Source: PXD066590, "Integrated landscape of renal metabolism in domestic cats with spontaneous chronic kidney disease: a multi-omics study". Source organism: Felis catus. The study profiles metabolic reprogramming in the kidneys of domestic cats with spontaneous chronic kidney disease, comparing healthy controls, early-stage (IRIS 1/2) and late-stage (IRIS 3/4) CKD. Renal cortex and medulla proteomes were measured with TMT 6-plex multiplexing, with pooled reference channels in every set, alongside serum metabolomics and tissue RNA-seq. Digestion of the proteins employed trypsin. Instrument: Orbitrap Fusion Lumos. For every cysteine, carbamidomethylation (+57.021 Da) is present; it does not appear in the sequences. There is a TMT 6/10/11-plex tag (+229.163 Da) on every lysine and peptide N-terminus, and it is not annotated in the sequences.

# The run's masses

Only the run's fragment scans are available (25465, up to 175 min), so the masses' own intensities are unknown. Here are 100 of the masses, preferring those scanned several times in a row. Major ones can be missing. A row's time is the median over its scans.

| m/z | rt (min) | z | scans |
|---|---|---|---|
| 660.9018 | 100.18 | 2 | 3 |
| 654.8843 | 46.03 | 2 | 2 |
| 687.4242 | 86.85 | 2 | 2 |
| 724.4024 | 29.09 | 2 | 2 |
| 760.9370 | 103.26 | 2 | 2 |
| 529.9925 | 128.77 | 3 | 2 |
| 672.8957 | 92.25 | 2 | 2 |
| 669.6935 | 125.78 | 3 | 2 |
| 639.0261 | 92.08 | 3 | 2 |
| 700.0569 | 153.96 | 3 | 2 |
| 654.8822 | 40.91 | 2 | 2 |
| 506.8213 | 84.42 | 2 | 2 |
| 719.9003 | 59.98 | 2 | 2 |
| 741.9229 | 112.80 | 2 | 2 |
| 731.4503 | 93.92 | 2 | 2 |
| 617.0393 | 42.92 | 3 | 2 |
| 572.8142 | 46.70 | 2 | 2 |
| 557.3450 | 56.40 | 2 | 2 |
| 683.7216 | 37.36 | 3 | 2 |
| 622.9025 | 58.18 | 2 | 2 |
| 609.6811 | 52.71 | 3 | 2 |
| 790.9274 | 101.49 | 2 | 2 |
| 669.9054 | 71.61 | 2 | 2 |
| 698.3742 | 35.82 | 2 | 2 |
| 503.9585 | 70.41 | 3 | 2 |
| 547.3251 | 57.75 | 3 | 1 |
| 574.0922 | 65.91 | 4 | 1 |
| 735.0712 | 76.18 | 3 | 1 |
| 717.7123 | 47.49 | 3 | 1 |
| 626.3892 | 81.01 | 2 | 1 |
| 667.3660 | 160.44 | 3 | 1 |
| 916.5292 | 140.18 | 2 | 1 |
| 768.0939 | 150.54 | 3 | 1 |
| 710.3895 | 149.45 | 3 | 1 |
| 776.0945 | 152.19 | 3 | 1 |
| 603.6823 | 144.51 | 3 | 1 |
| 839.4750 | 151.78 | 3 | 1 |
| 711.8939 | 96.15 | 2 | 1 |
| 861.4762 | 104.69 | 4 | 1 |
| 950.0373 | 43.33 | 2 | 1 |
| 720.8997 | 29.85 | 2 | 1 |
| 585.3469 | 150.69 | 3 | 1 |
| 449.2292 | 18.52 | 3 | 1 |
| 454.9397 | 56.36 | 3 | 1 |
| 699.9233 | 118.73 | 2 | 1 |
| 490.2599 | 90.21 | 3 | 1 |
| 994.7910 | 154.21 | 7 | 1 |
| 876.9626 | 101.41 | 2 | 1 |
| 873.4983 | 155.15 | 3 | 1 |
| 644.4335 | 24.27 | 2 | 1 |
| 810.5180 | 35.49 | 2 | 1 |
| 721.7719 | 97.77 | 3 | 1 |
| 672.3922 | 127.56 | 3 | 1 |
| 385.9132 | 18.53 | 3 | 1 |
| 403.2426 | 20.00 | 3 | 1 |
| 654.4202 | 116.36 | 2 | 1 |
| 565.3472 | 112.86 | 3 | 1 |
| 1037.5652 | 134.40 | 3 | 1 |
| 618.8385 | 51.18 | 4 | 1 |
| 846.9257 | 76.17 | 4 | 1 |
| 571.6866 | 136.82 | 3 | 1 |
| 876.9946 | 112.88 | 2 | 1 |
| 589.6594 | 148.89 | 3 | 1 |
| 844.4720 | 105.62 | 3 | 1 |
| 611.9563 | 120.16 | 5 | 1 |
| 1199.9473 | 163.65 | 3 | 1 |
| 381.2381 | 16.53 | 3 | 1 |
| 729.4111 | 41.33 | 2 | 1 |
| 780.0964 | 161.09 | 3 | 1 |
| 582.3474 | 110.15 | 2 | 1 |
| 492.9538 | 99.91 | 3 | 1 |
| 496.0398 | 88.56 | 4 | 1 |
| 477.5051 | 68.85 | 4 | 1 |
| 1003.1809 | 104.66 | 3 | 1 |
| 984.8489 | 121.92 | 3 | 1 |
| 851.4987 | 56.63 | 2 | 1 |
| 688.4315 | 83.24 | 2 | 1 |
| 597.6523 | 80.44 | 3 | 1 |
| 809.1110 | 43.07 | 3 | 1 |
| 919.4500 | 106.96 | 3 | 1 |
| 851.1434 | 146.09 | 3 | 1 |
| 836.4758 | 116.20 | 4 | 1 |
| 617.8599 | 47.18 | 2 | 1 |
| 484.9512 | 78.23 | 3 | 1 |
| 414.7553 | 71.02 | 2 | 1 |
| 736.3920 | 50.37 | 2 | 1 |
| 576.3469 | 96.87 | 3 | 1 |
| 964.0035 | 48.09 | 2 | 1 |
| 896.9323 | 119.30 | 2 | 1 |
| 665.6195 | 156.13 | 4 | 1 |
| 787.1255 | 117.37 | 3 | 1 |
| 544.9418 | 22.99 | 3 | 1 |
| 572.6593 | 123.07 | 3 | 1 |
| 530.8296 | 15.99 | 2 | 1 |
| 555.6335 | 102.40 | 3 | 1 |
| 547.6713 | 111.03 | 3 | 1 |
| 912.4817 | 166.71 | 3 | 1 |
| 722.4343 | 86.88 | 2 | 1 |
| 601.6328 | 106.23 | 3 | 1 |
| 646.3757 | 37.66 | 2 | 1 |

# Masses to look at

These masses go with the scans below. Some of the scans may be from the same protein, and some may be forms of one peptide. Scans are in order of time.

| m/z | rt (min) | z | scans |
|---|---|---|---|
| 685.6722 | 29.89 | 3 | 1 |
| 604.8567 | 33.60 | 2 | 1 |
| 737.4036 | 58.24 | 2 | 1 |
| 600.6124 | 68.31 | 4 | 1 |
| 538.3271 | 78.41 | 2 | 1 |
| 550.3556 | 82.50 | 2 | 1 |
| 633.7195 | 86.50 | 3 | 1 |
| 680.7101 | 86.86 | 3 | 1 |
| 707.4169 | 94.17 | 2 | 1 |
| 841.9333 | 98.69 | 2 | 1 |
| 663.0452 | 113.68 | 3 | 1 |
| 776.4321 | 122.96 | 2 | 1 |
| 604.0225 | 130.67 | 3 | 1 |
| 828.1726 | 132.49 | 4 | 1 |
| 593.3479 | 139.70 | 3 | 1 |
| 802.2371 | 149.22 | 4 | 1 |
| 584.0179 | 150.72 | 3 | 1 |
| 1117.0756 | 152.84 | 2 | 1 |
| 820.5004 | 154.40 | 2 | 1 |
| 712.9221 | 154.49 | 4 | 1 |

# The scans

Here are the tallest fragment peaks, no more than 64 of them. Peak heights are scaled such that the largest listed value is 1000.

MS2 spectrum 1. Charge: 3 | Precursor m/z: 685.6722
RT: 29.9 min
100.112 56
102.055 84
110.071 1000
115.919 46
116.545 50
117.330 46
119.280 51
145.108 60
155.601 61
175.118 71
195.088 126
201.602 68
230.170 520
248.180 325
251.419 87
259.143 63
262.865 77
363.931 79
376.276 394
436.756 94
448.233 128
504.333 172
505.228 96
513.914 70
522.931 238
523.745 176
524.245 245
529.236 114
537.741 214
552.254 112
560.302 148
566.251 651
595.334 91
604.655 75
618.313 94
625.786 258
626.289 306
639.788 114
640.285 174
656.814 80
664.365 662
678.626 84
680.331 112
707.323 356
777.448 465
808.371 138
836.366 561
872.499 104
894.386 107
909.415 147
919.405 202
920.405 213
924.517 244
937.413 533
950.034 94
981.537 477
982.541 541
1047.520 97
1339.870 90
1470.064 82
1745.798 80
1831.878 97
Likeliest peptide: SCTEETHGFICQK
Est. probability: 0.99
From: Mannose receptor C type 2 (MRC2, A0ABI7YSA7)
Assigned peaks:
110.071,immonium H
664.365,y3
566.251,b8²⁺
836.366,b5
982.541,y6+i
937.413,b6
230.170,whole tag
981.537,y6
777.448,y4
376.276,y1
707.323,b4
924.517,y5
537.741,b7²⁺
920.405,b6-H2O+i
919.405,b6-H2O
640.285,b9²⁺+i
504.333,y2
909.415,a6
808.371,a5
195.088,int HG
639.788,b9²⁺
102.055,immonium E

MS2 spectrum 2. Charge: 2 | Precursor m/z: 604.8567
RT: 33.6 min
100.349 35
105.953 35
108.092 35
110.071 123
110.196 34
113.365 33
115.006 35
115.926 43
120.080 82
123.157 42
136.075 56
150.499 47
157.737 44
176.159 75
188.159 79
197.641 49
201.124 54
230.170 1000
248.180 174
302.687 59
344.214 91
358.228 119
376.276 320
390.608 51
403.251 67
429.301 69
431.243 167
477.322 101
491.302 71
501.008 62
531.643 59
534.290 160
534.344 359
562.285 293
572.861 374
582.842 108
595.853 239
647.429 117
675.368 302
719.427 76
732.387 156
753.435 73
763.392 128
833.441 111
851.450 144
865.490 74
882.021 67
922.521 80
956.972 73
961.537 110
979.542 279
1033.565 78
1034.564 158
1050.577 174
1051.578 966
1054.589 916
Likeliest peptide: GGSMLGTK
Est. probability: 0.99
From: ATP-dependent 6-phosphofructokinase (PFKL, A0ABI7XWV2)
Assigned peaks:
230.170,whole tag
534.344,y3
376.276,y1
675.368,b5
562.285,b4
595.853,p-H2O²⁺
431.243,b3
534.290,a4
732.387,b6
647.429,y4
833.441,b7
477.322,y2
344.214,b2
922.521,y7
865.490,y6
403.251,a3

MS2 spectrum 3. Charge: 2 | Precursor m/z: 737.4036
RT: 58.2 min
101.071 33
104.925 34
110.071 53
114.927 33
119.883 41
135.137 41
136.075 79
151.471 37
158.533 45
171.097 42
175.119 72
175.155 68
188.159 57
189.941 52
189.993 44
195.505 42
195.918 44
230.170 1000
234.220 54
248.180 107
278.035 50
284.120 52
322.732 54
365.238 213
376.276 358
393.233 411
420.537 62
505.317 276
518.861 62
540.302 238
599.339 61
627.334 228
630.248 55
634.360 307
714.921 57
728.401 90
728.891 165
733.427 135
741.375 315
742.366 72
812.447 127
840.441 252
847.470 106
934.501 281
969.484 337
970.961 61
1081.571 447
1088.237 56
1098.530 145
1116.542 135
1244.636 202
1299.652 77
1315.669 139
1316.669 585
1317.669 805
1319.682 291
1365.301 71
Likeliest peptide: YFSNVEEK
Est. probability: 0.99
From: HscB mitochondrial iron-sulfur cluster cochaperone (HSCB, A0ABI8AIE6)
Assigned peaks:
230.170,whole tag
1081.571,y7
393.233,b1
376.276,y1
969.484,b6
741.375,b4
634.360,y3
934.501,y6
505.317,y2
840.441,b5
540.302,b2
627.334,b3
365.238,a1
728.891,p-NH3²⁺
1098.530,b7
733.427,y4
812.447,a5
847.470,y5
728.401,p-H2O²⁺
136.075,immonium Y
599.339,a3

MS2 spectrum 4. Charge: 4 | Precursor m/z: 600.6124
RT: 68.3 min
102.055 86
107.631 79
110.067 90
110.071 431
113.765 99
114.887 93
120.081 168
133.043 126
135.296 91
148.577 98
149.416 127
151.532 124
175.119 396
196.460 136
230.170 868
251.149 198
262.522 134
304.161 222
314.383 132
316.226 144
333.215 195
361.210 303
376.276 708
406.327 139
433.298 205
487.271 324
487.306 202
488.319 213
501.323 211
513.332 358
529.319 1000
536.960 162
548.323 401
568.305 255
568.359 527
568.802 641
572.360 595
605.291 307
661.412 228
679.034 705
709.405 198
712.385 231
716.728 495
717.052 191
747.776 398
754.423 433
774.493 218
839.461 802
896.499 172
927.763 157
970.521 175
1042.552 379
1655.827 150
Likeliest peptide: unknown

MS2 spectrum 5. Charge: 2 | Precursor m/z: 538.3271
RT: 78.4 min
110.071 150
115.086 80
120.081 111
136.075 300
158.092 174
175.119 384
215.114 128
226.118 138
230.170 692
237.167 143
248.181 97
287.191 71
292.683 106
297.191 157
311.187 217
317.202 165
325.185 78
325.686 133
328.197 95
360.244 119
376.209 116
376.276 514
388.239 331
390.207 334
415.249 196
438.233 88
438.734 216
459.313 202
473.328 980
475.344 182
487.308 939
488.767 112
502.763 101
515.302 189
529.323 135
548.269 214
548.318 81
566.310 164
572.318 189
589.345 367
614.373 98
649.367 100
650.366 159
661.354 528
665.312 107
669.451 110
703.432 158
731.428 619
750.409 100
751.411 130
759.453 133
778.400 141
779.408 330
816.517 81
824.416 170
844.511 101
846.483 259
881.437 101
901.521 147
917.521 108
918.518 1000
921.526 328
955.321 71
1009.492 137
Likeliest peptide: SAVPFLGR
Est. probability: 0.99
From: Sarcosine dehydrogenase (SARDH, A0ABI7VTS0)
Assigned peaks:
487.308,b3
230.170,whole tag
731.428,b5
175.119,y1
589.345,y5
388.239,b2
459.313,a3
572.318,y5-NH3
158.092,y1-NH3
317.202,b1
703.432,a5
529.323,p-H2O²⁺
759.453,y7
215.114,y2-NH3
360.244,a2
120.081,immonium F
844.511,b6
328.197,y3-NH3
816.517,a6

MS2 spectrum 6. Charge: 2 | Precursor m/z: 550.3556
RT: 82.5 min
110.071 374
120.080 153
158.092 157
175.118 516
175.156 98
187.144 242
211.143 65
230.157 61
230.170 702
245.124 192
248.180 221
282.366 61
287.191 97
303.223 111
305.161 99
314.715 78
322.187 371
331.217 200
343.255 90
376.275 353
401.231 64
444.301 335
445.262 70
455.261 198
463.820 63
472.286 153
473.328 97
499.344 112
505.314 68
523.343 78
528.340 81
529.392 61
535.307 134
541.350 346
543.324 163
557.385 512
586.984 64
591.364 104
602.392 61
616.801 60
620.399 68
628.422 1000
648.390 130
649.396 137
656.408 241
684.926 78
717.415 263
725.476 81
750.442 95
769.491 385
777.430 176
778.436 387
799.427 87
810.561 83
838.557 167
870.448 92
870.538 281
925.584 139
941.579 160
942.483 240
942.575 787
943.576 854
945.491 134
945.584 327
Likeliest peptide: TLLAPLSR
Est. probability: 0.99
From: HscB mitochondrial iron-sulfur cluster cochaperone (HSCB, A0ABI8AIE6)
Assigned peaks:
628.422,b4
230.170,whole tag
175.118,y1
557.385,b3
769.491,y7
541.350,p-H2O²⁺
444.301,b2
656.408,y6
331.217,b1
455.261,y4-NH3
245.124,y2-NH3
838.557,b6
543.324,y5
158.092,y1-NH3
472.286,y4
925.584,b7
303.223,a1
810.561,a6
725.476,b5
529.392,a3

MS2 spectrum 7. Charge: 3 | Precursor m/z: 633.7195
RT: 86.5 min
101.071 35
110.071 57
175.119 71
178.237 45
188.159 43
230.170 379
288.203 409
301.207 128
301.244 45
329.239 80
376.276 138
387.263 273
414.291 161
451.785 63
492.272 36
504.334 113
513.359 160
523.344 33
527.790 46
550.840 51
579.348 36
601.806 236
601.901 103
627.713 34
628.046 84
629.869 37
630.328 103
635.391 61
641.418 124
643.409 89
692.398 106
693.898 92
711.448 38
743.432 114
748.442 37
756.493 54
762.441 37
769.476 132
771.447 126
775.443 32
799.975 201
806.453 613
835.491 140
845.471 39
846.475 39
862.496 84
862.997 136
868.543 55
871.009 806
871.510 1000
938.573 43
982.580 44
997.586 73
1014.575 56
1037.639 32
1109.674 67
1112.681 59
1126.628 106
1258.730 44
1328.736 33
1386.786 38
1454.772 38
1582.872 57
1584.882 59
Likeliest peptide: ALVQQVEELRQK
Est. probability: 0.99
From: Apolipoprotein A-IV (APOA4, M3W955)
Assigned peaks:
230.170,whole tag
387.263,y4²⁺
799.975,y11²⁺
414.291,b2
513.359,b3
376.276,y1
769.476,b5
301.207,b1
641.418,b4
743.432,y10²⁺
504.334,y2
1126.628,b8
693.898,y9²⁺
643.409,y3-NH3
628.046,p-NH3³⁺
997.586,b7
451.785,y5²⁺
1014.575,y6-NH3
868.543,b6
756.493,y4-NH3
1258.730,y8
1386.786,y9
762.441,b11²⁺
629.869,y8²⁺
101.071,immonium Q
627.713,p-H2O³⁺

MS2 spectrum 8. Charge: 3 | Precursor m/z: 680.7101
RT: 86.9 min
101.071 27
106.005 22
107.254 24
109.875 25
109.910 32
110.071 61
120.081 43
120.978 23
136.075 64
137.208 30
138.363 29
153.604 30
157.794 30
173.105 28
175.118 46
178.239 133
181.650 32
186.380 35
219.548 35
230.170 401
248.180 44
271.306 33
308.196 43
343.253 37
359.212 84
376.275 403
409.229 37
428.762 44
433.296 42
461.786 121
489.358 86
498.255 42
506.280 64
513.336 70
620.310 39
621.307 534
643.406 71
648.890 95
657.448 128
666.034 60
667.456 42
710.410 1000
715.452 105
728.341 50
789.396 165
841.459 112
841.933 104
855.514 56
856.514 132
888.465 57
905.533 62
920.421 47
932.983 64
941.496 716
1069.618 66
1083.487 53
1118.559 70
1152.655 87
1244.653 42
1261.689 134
Likeliest peptide: EFDPAVTEYVQRK
Est. probability: 0.99
From: Fructose-1,6-bisphosphatase 1 (FBP1, A0ABI7WF20)
Assigned peaks:
710.410,y10²⁺
621.307,b3
376.275,y1
230.170,whole tag
789.396,b5
461.786,y5²⁺
841.459,y12²⁺
1152.655,y7
359.212,b1
643.406,y3-NH3
1118.559,b8
136.075,immonium Y
506.280,b2
905.533,y5-NH3
888.465,b6
120.081,immonium F
498.255,int PAVTE
101.071,immonium Q

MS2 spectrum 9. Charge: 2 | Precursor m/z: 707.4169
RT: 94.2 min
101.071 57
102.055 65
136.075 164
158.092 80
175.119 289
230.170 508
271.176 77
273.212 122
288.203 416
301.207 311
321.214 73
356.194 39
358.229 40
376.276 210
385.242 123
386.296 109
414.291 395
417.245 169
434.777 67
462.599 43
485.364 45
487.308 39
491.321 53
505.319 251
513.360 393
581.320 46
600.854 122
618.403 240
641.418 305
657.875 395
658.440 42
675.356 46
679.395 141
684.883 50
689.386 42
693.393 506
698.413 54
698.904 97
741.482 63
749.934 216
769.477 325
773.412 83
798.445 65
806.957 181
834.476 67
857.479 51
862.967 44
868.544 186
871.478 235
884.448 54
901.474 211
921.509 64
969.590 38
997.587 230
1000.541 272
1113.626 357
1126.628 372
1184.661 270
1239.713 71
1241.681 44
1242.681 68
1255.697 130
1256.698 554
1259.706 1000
Against scan 7, the neutral mass is about 485.32 Da lighter. Recurring here: that scan's b1, b2, b3, b4, b5, b6, b7 and b8. Moved by the same mass: that scan's y8 to 773.412 (y6 here), y9 to 901.474 (y7 here).
Likeliest peptide: ALVQQVEELR
Est. probability: 0.99
From: Apolipoprotein A-IV (APOA4, M3W955)
Assigned peaks:
230.170,whole tag
288.203,y2
414.291,b2
513.360,b3
1126.628,b8
1113.626,y9
769.477,b5
301.207,b1
641.418,b4
175.119,y1
1000.541,y8
997.587,b7
901.474,y7
868.544,b6
417.245,y3
273.212,a1
386.296,a2
698.904,p-NH3²⁺
773.412,y6
158.092,y1-NH3
271.176,y2-NH3
1239.713,b9
102.055,immonium E
741.482,a5
101.071,immonium Q
884.448,y7-NH3
698.413,p-H2O²⁺
485.364,a3
356.194,int VQQ
969.590,a7

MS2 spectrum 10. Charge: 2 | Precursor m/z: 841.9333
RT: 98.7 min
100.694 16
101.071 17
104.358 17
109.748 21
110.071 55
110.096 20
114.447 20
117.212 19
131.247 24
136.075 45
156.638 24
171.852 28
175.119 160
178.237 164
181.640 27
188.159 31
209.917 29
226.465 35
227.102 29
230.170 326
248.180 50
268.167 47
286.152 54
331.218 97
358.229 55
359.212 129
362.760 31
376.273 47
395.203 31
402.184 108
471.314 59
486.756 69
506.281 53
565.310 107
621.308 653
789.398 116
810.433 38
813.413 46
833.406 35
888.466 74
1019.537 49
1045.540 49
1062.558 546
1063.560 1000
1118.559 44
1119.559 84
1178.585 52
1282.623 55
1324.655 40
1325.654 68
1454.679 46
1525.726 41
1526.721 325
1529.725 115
Against scan 8, this peptide measures about 357.26 Da lighter. Shared peaks include scan 8's b1, b2, b3, b5, b6 and b8.
Likeliest peptide: EFDPAVTEYVQR
Est. probability: 0.99
From: Fructose-1,6-bisphosphatase 1 (FBP1, A0ABI7WF20)
Assigned peaks:
621.308,b3
1062.558,y9
230.170,whole tag
175.119,y1
359.212,b1
789.398,b5
565.310,y4
331.218,a1
888.466,b6
286.152,y2-NH3
506.281,b2
1045.540,y9-NH3
268.167,int PAV
136.075,immonium Y
1118.559,b8
1324.655,y11
101.071,immonium Q

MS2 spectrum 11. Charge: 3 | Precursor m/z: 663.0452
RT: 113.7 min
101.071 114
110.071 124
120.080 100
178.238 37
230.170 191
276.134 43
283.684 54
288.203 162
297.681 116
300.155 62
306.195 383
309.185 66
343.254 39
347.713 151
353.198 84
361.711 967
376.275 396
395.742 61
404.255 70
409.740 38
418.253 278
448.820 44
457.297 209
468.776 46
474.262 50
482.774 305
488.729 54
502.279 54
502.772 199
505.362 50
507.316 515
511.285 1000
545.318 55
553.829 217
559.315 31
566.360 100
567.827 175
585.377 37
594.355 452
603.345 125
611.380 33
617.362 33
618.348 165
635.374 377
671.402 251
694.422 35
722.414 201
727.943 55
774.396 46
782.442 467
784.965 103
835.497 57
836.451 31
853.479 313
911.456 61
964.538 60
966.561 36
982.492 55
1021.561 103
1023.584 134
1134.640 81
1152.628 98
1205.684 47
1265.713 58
Likeliest peptide: LNHQLEGLAFQMK
Est. probability: 0.99
From: Apolipoprotein A-IV (APOA4, M3W955)
Assigned peaks:
511.285,b7²⁺
361.711,b4²⁺
507.316,y2
782.442,y4
594.355,b3
376.275,y1
635.374,y3
853.479,y5
482.774,b6²⁺
418.253,b5²⁺
457.297,b2
722.414,b4
502.772,b7-NH3²⁺
230.170,whole tag
567.827,b8²⁺
618.348,y3-NH3
1023.584,y7
603.345,b9²⁺
110.071,immonium H
297.681,b3²⁺
101.071,immonium Q
1021.561,b7
120.080,immonium F
566.360,a3
1152.628,y8
353.198,b4-NH3²⁺
1134.640,b8
300.155,int LEG
964.538,b6
1265.713,y9
835.497,b5
502.279,b7-H2O²⁺
474.262,b6-NH3²⁺
1205.684,b9
276.134,int FQ
343.254,b1
409.740,b5-NH3²⁺
966.561,y6
694.422,a4
617.362,y3-H2O
836.451,y5-NH3
559.315,b8-NH3²⁺

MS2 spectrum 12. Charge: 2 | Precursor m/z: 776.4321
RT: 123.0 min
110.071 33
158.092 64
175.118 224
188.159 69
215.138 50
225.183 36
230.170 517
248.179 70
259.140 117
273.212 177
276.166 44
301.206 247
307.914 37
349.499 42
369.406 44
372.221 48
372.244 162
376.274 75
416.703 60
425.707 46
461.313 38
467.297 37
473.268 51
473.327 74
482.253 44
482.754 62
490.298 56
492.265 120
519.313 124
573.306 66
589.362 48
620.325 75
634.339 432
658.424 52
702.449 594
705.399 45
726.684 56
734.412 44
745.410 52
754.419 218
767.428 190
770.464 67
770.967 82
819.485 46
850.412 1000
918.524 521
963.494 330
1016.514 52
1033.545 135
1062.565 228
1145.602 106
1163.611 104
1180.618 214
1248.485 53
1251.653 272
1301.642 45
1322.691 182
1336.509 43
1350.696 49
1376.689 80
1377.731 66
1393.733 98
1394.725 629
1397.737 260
Likeliest peptide: AAFDTDIVTLTR
Est. probability: 0.99
From: Fructose-1,6-bisphosphatase 1 (FBP1, A0ABI7WF20)
Assigned peaks:
850.412,b6
702.449,y6
918.524,y8
230.170,whole tag
634.339,b4
963.494,b7
1251.653,y11
301.206,b1
1062.565,b8
175.118,y1
1180.618,y10
767.428,p-H2O²⁺
273.212,a1
372.244,b2
1033.545,y9
519.313,b3
259.140,y2-NH3
1145.602,b9-H2O
1163.611,b9
1377.731,b11
158.092,y1-NH3
490.298,y4
1016.514,y9-NH3
473.268,y4-NH3
215.138,int TL
372.221,y3-NH3
589.362,y5
276.166,y2

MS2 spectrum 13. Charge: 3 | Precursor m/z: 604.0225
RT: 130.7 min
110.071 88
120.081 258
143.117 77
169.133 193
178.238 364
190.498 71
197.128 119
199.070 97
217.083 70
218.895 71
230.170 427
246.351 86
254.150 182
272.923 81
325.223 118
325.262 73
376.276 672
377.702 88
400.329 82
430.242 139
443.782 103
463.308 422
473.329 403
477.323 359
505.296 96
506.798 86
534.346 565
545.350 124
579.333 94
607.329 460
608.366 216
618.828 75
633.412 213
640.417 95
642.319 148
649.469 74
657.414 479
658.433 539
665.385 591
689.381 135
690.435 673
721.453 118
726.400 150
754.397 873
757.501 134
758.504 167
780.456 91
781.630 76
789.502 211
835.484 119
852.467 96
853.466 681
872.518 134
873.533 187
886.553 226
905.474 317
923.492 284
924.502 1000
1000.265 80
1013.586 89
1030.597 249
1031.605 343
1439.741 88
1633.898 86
Likeliest peptide: TEFFVAPVGVASK
Est. probability: 0.99
From: Ladinin-1 (LAD1, A0ABI7W7U8)
Assigned peaks:
924.502,b6
754.397,b4
853.466,b5
690.435,y5
376.276,y1
534.346,y3
607.329,b3
230.170,whole tag
463.308,y2
120.081,immonium F
886.553,y7
633.412,y4
789.502,y6
169.133,int PV-CO
254.150,int PVG
726.400,a4
197.128,int PV
443.782,y7²⁺
579.333,a3
Looks chimeric with: TLTIVDTGIGMTK (3+), giving y2 477.323, b3 545.350, y3 608.366, b4 658.433, y4 665.385, b5 757.501, b8 1030.597

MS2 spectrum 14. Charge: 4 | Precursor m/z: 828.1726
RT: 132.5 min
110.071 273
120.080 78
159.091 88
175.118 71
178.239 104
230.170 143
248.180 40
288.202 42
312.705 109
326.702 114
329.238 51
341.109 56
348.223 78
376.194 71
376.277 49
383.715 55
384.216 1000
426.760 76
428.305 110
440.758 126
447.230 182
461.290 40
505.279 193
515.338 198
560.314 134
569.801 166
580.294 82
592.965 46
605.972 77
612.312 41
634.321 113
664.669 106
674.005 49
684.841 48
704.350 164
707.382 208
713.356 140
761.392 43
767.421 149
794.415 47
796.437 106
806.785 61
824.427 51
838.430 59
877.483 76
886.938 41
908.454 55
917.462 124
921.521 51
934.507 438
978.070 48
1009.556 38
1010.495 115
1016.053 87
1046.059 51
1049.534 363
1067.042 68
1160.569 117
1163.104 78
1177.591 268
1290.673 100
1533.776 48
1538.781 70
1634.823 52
Likeliest peptide: VVSHDLEEETGLHTGWIQN[Deamidated]GGLFIASNR
Est. probability: 0.99
From: Sarcosine dehydrogenase (SARDH, A0ABI7VTS0)
Assigned peaks:
384.216,b5²⁺
934.507,y9
1049.534,y10
110.071,immonium H
1177.591,y11
707.382,y6
515.338,b3
505.279,b7²⁺
447.230,y4
569.801,b8²⁺
704.350,b11-H2O²⁺
767.421,b5
230.170,whole tag
713.356,b11²⁺
560.314,y5
440.758,b6²⁺
917.462,b15²⁺
1160.569,y11-NH3
1010.495,b16²⁺
326.702,b4²⁺
634.321,b9²⁺
428.305,b2
1290.673,y12
159.091,immonium W
580.294,y11-H2O²⁺
120.080,immonium F
877.483,y8
175.118,y1
376.194,y3
1538.781,b12
1067.042,b17²⁺
838.430,b13²⁺
908.454,b15-H2O²⁺
1634.823,y15
329.238,b1
674.005,b16³⁺
1533.776,y14
684.841,b10²⁺
592.965,b14³⁺
1009.556,b7

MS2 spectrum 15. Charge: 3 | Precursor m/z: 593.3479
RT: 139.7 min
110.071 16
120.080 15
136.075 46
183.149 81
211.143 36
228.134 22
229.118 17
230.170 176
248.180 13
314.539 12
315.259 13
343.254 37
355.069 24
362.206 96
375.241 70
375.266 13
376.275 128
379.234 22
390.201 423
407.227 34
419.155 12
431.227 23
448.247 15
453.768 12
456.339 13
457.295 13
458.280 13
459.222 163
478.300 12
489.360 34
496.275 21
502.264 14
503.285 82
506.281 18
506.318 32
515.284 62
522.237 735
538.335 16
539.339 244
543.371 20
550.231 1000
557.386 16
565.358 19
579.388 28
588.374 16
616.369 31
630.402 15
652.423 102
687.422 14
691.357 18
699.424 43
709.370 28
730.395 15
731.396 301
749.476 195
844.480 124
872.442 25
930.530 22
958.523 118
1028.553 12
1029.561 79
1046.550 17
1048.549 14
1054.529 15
Likeliest peptide: ICLDLNAPLYK
Est. probability: 0.99
From: Multifunctional fusion protein (A0ABI7X6W9)
Assigned peaks:
731.396,b4
539.339,y2
749.476,y4
230.170,whole tag
376.275,y1
844.480,b5
958.523,b6
652.423,y3
503.285,b2
1029.561,b7
375.241,y4²⁺
136.075,immonium Y
343.254,b1
616.369,b3
930.530,a6
588.374,a3
315.259,a1

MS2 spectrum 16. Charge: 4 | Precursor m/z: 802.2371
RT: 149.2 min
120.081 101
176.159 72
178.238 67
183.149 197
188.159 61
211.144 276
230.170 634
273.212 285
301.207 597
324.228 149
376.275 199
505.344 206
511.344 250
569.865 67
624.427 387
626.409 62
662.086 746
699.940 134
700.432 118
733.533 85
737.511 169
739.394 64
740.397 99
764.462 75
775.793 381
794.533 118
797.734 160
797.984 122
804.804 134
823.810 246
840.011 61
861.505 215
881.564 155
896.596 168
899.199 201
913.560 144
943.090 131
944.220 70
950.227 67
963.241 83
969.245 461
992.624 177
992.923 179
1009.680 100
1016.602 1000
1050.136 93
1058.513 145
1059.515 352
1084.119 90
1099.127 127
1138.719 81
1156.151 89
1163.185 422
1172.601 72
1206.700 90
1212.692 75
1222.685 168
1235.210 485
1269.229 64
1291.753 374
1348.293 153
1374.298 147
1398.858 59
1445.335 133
Likeliest peptide: APIILGSPEDVKEFLEIYKK
Est. probability: 0.99
From: Fructose-1,6-bisphosphatase 1 (FBP1, A0ABI7WF20)
Assigned peaks:
662.086,y10³⁺
230.170,whole tag
301.207,b1
1235.210,y15²⁺
969.245,y19³⁺
1163.185,y13²⁺
624.427,b4
775.793,y13³⁺
1291.753,y16²⁺
273.212,a1
211.144,int PI
511.344,b3
823.810,y15³⁺
861.505,y16³⁺
505.344,y4²⁺
899.199,y17³⁺
376.275,y1
183.149,int PI-CO
992.624,y10²⁺
737.511,b5
1222.685,b10
896.596,y3
797.734,p-H2O⁴⁺
881.564,b7
1348.293,y17²⁺
324.228,int PII
804.804,y14³⁺
699.940,y7²⁺
943.090,y9²⁺
1099.127,b16²⁺
797.984,p-NH3⁴⁺
700.432,y11³⁺
794.533,b6
120.081,immonium F
1009.680,y4
1050.136,y11²⁺
1206.700,y14²⁺
733.533,y2
1138.719,y5
764.462,y8²⁺
944.220,b19³⁺
569.865,y5²⁺
626.409,y6²⁺
840.011,b12²⁺

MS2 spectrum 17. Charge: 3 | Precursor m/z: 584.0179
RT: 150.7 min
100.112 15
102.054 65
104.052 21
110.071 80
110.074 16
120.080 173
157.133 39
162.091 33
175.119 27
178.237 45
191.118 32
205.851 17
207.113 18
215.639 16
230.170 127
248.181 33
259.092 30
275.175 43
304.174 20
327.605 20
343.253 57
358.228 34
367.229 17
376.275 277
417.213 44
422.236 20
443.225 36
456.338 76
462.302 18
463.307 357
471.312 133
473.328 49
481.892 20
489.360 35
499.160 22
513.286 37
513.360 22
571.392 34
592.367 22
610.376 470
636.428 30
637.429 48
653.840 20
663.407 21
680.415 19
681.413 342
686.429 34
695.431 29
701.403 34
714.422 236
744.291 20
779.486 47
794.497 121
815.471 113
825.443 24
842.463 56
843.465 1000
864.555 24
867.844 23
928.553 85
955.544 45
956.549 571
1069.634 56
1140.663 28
Likeliest peptide: LLEEEIIAFSK
Est. probability: 0.99
From: Septin-type G domain-containing protein (SEPTIN10, A0ABI7VX35)
Assigned peaks:
843.465,b5
956.549,b6
610.376,y3
463.307,y2
681.413,y4
376.275,y1
714.422,b4
120.080,immonium F
230.170,whole tag
794.497,y5
815.471,a5
928.553,a6
456.338,b2
102.054,immonium E
343.253,b1
1069.634,b7
686.429,a4
259.092,int EE
1140.663,b8
592.367,y3-H2O
663.407,y4-H2O

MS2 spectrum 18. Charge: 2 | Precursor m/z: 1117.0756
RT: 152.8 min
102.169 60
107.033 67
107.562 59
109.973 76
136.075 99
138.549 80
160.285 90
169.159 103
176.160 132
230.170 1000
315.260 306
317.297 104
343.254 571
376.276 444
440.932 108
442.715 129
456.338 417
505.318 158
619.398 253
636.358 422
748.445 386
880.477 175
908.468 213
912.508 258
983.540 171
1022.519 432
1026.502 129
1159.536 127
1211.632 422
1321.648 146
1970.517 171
Likeliest peptide: LLYECNPMAYIMEK
Est. probability: 0.99
From: Fructose-1,6-bisphosphatase 1 (FBP1, A0ABI7WF20)
Assigned peaks:
230.170,whole tag
343.254,b1
376.276,y1
1022.519,b6
636.358,y3
1211.632,y8
456.338,b2
748.445,b4
315.260,a1
912.508,y5
619.398,b3
908.468,b5
880.477,a5
983.540,y6
505.318,y2
1321.648,b9
136.075,immonium Y

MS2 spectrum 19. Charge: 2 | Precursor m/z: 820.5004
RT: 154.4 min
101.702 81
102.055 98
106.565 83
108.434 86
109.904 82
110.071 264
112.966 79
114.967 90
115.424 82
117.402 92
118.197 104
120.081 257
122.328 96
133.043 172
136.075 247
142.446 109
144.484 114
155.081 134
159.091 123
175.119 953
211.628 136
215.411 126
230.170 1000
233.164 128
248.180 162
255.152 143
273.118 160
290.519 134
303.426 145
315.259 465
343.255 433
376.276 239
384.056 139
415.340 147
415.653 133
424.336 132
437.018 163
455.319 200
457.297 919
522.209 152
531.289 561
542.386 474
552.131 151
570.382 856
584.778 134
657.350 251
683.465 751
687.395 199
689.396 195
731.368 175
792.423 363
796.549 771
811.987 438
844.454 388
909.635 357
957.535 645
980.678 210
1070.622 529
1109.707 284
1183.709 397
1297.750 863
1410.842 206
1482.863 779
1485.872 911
Likeliest peptide: LNIIIIAEGAIDR
Est. probability: 0.99
From: ATP-dependent 6-phosphofructokinase (PFKL, A0ABI7XWV2)
Assigned peaks:
230.170,whole tag
175.119,y1
457.297,b2
1297.750,y12
570.382,b3
796.549,b5
683.465,b4
957.535,y9
531.289,y5
1070.622,y10
542.386,a3
315.259,a1
811.987,p-NH3²⁺
343.255,b1
1183.709,y11
844.454,y8
909.635,b6
1109.707,b8
980.678,b7
731.368,y7
273.118,y2-NH3
102.055,immonium E

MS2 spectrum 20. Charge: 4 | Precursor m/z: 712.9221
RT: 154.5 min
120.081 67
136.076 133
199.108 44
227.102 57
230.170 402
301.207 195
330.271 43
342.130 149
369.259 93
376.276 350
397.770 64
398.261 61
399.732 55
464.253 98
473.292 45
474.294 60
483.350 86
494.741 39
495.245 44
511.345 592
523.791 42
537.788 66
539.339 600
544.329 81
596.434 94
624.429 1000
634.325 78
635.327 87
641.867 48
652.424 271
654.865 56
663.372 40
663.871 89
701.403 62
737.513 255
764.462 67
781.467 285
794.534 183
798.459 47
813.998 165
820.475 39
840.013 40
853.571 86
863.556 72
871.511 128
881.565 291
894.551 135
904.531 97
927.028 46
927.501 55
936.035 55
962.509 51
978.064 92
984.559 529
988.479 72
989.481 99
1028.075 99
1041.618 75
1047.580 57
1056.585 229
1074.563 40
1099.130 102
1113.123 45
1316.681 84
Compared with scan 16, this peptide measures about 357.26 Da lighter. Shared peaks include scan 16's b3, b4, b5, b6, b7, b12²⁺, b16²⁺ and y1. Moved by the same mass, divided by the ion's charge: that scan's y3 to 539.339 (y2 here), y4 to 652.424 (y3 here), y5 to 781.467 (y4 here), y9²⁺ to 764.462 (y8²⁺ here), y10²⁺ to 813.998 (y9²⁺ here).
Likeliest peptide: APIILGSPEDVKEFLEIYK
Est. probability: 0.99
From: Fructose-1,6-bisphosphatase 1 (FBP1, A0ABI7WF20)
Assigned peaks:
624.429,b4
539.339,y2
511.345,b3
984.559,y12²⁺
230.170,whole tag
376.276,y1
881.565,b7
781.467,y4
652.424,y3
737.513,b5
1056.585,y14²⁺
301.207,b1
794.534,b6
813.998,y9²⁺
342.130,int PED
894.551,y5
136.076,immonium Y
871.511,y10²⁺
1099.130,b16²⁺
1028.075,y13²⁺
904.531,b13²⁺
596.434,a4
978.064,b14²⁺
853.571,a7
483.350,a3
1041.618,y6
863.556,b7-H2O
764.462,y8²⁺
120.081,immonium F
701.403,int EDVK
398.261,b2
227.102,int PE
1047.580,y14-H2O²⁺
936.035,y11²⁺
927.501,int PEDVKE
798.459,int PEDVK
927.028,y11-H2O²⁺
1113.123,y15²⁺
199.108,int PE-CO
840.013,b12²⁺

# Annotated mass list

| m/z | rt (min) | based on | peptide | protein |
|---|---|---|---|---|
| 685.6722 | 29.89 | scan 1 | SCTEETHGFICQK | MRC2 |
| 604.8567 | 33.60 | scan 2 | GGSMLGTK | PFKL |
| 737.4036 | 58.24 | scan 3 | YFSNVEEK | HSCB |
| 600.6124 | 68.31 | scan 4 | unknown | - |
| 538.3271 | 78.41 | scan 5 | SAVPFLGR | SARDH |
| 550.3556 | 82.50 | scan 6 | TLLAPLSR | HSCB |
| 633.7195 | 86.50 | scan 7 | ALVQQVEELRQK | APOA4 |
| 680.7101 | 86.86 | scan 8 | EFDPAVTEYVQRK | FBP1 |
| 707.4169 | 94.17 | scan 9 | ALVQQVEELR | APOA4 |
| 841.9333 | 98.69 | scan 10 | EFDPAVTEYVQR | FBP1 |
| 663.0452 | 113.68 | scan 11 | LNHQLEGLAFQMK | APOA4 |
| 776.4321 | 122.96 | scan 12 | AAFDTDIVTLTR | FBP1 |
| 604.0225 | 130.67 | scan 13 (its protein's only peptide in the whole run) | TEFFVAPVGVASK | LAD1 (rests on one peptide) |
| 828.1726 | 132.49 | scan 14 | VVSHDLEEETGLHTGWIQN[Deamidated]GGLFIASNR | SARDH |
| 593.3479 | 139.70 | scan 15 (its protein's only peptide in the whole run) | ICLDLNAPLYK | Multifunctional fusion protein (A0ABI7X6W9) (rests on one peptide) |
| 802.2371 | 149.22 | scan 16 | APIILGSPEDVKEFLEIYKK | FBP1 |
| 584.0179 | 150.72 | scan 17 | LLEEEIIAFSK | SEPTIN10 |
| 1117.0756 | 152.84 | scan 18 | LLYECNPMAYIMEK | FBP1 |
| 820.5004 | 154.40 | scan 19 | LNIIIIAEGAIDR | PFKL |
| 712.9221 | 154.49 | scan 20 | APIILGSPEDVKEFLEIYK | FBP1 |

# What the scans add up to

- Scans 2 and 19: 2 peptides of ATP-dependent 6-phosphofructokinase (PFKL, A0ABI7XWV2). These scans cover residues 257-269 and 462-469 of its 817 residues.
- Scans 3 and 6: 2 peptides of HscB mitochondrial iron-sulfur cluster cochaperone (HSCB, A0ABI8AIE6). These scans cover residues 130-137 and 220-227 of its 235 residues.
- Scans 5 and 14: 2 peptides of Sarcosine dehydrogenase (SARDH, A0ABI7VTS0). These scans cover residues 202-229 and 873-880 of its 988 residues.
- Scans 7, 9 and 11: 3 peptides of Apolipoprotein A-IV (APOA4, M3W955). These scans cover residues 234-246 and 317-328 of its 382 residues.
- Scans 8, 10, 12, 16, 18 and 20: 6 peptides of Fructose-1,6-bisphosphatase 1 (FBP1, A0ABI7WF20). These scans cover residues 5-16, 219-231, 278-291 and 315-334 of its 338 residues.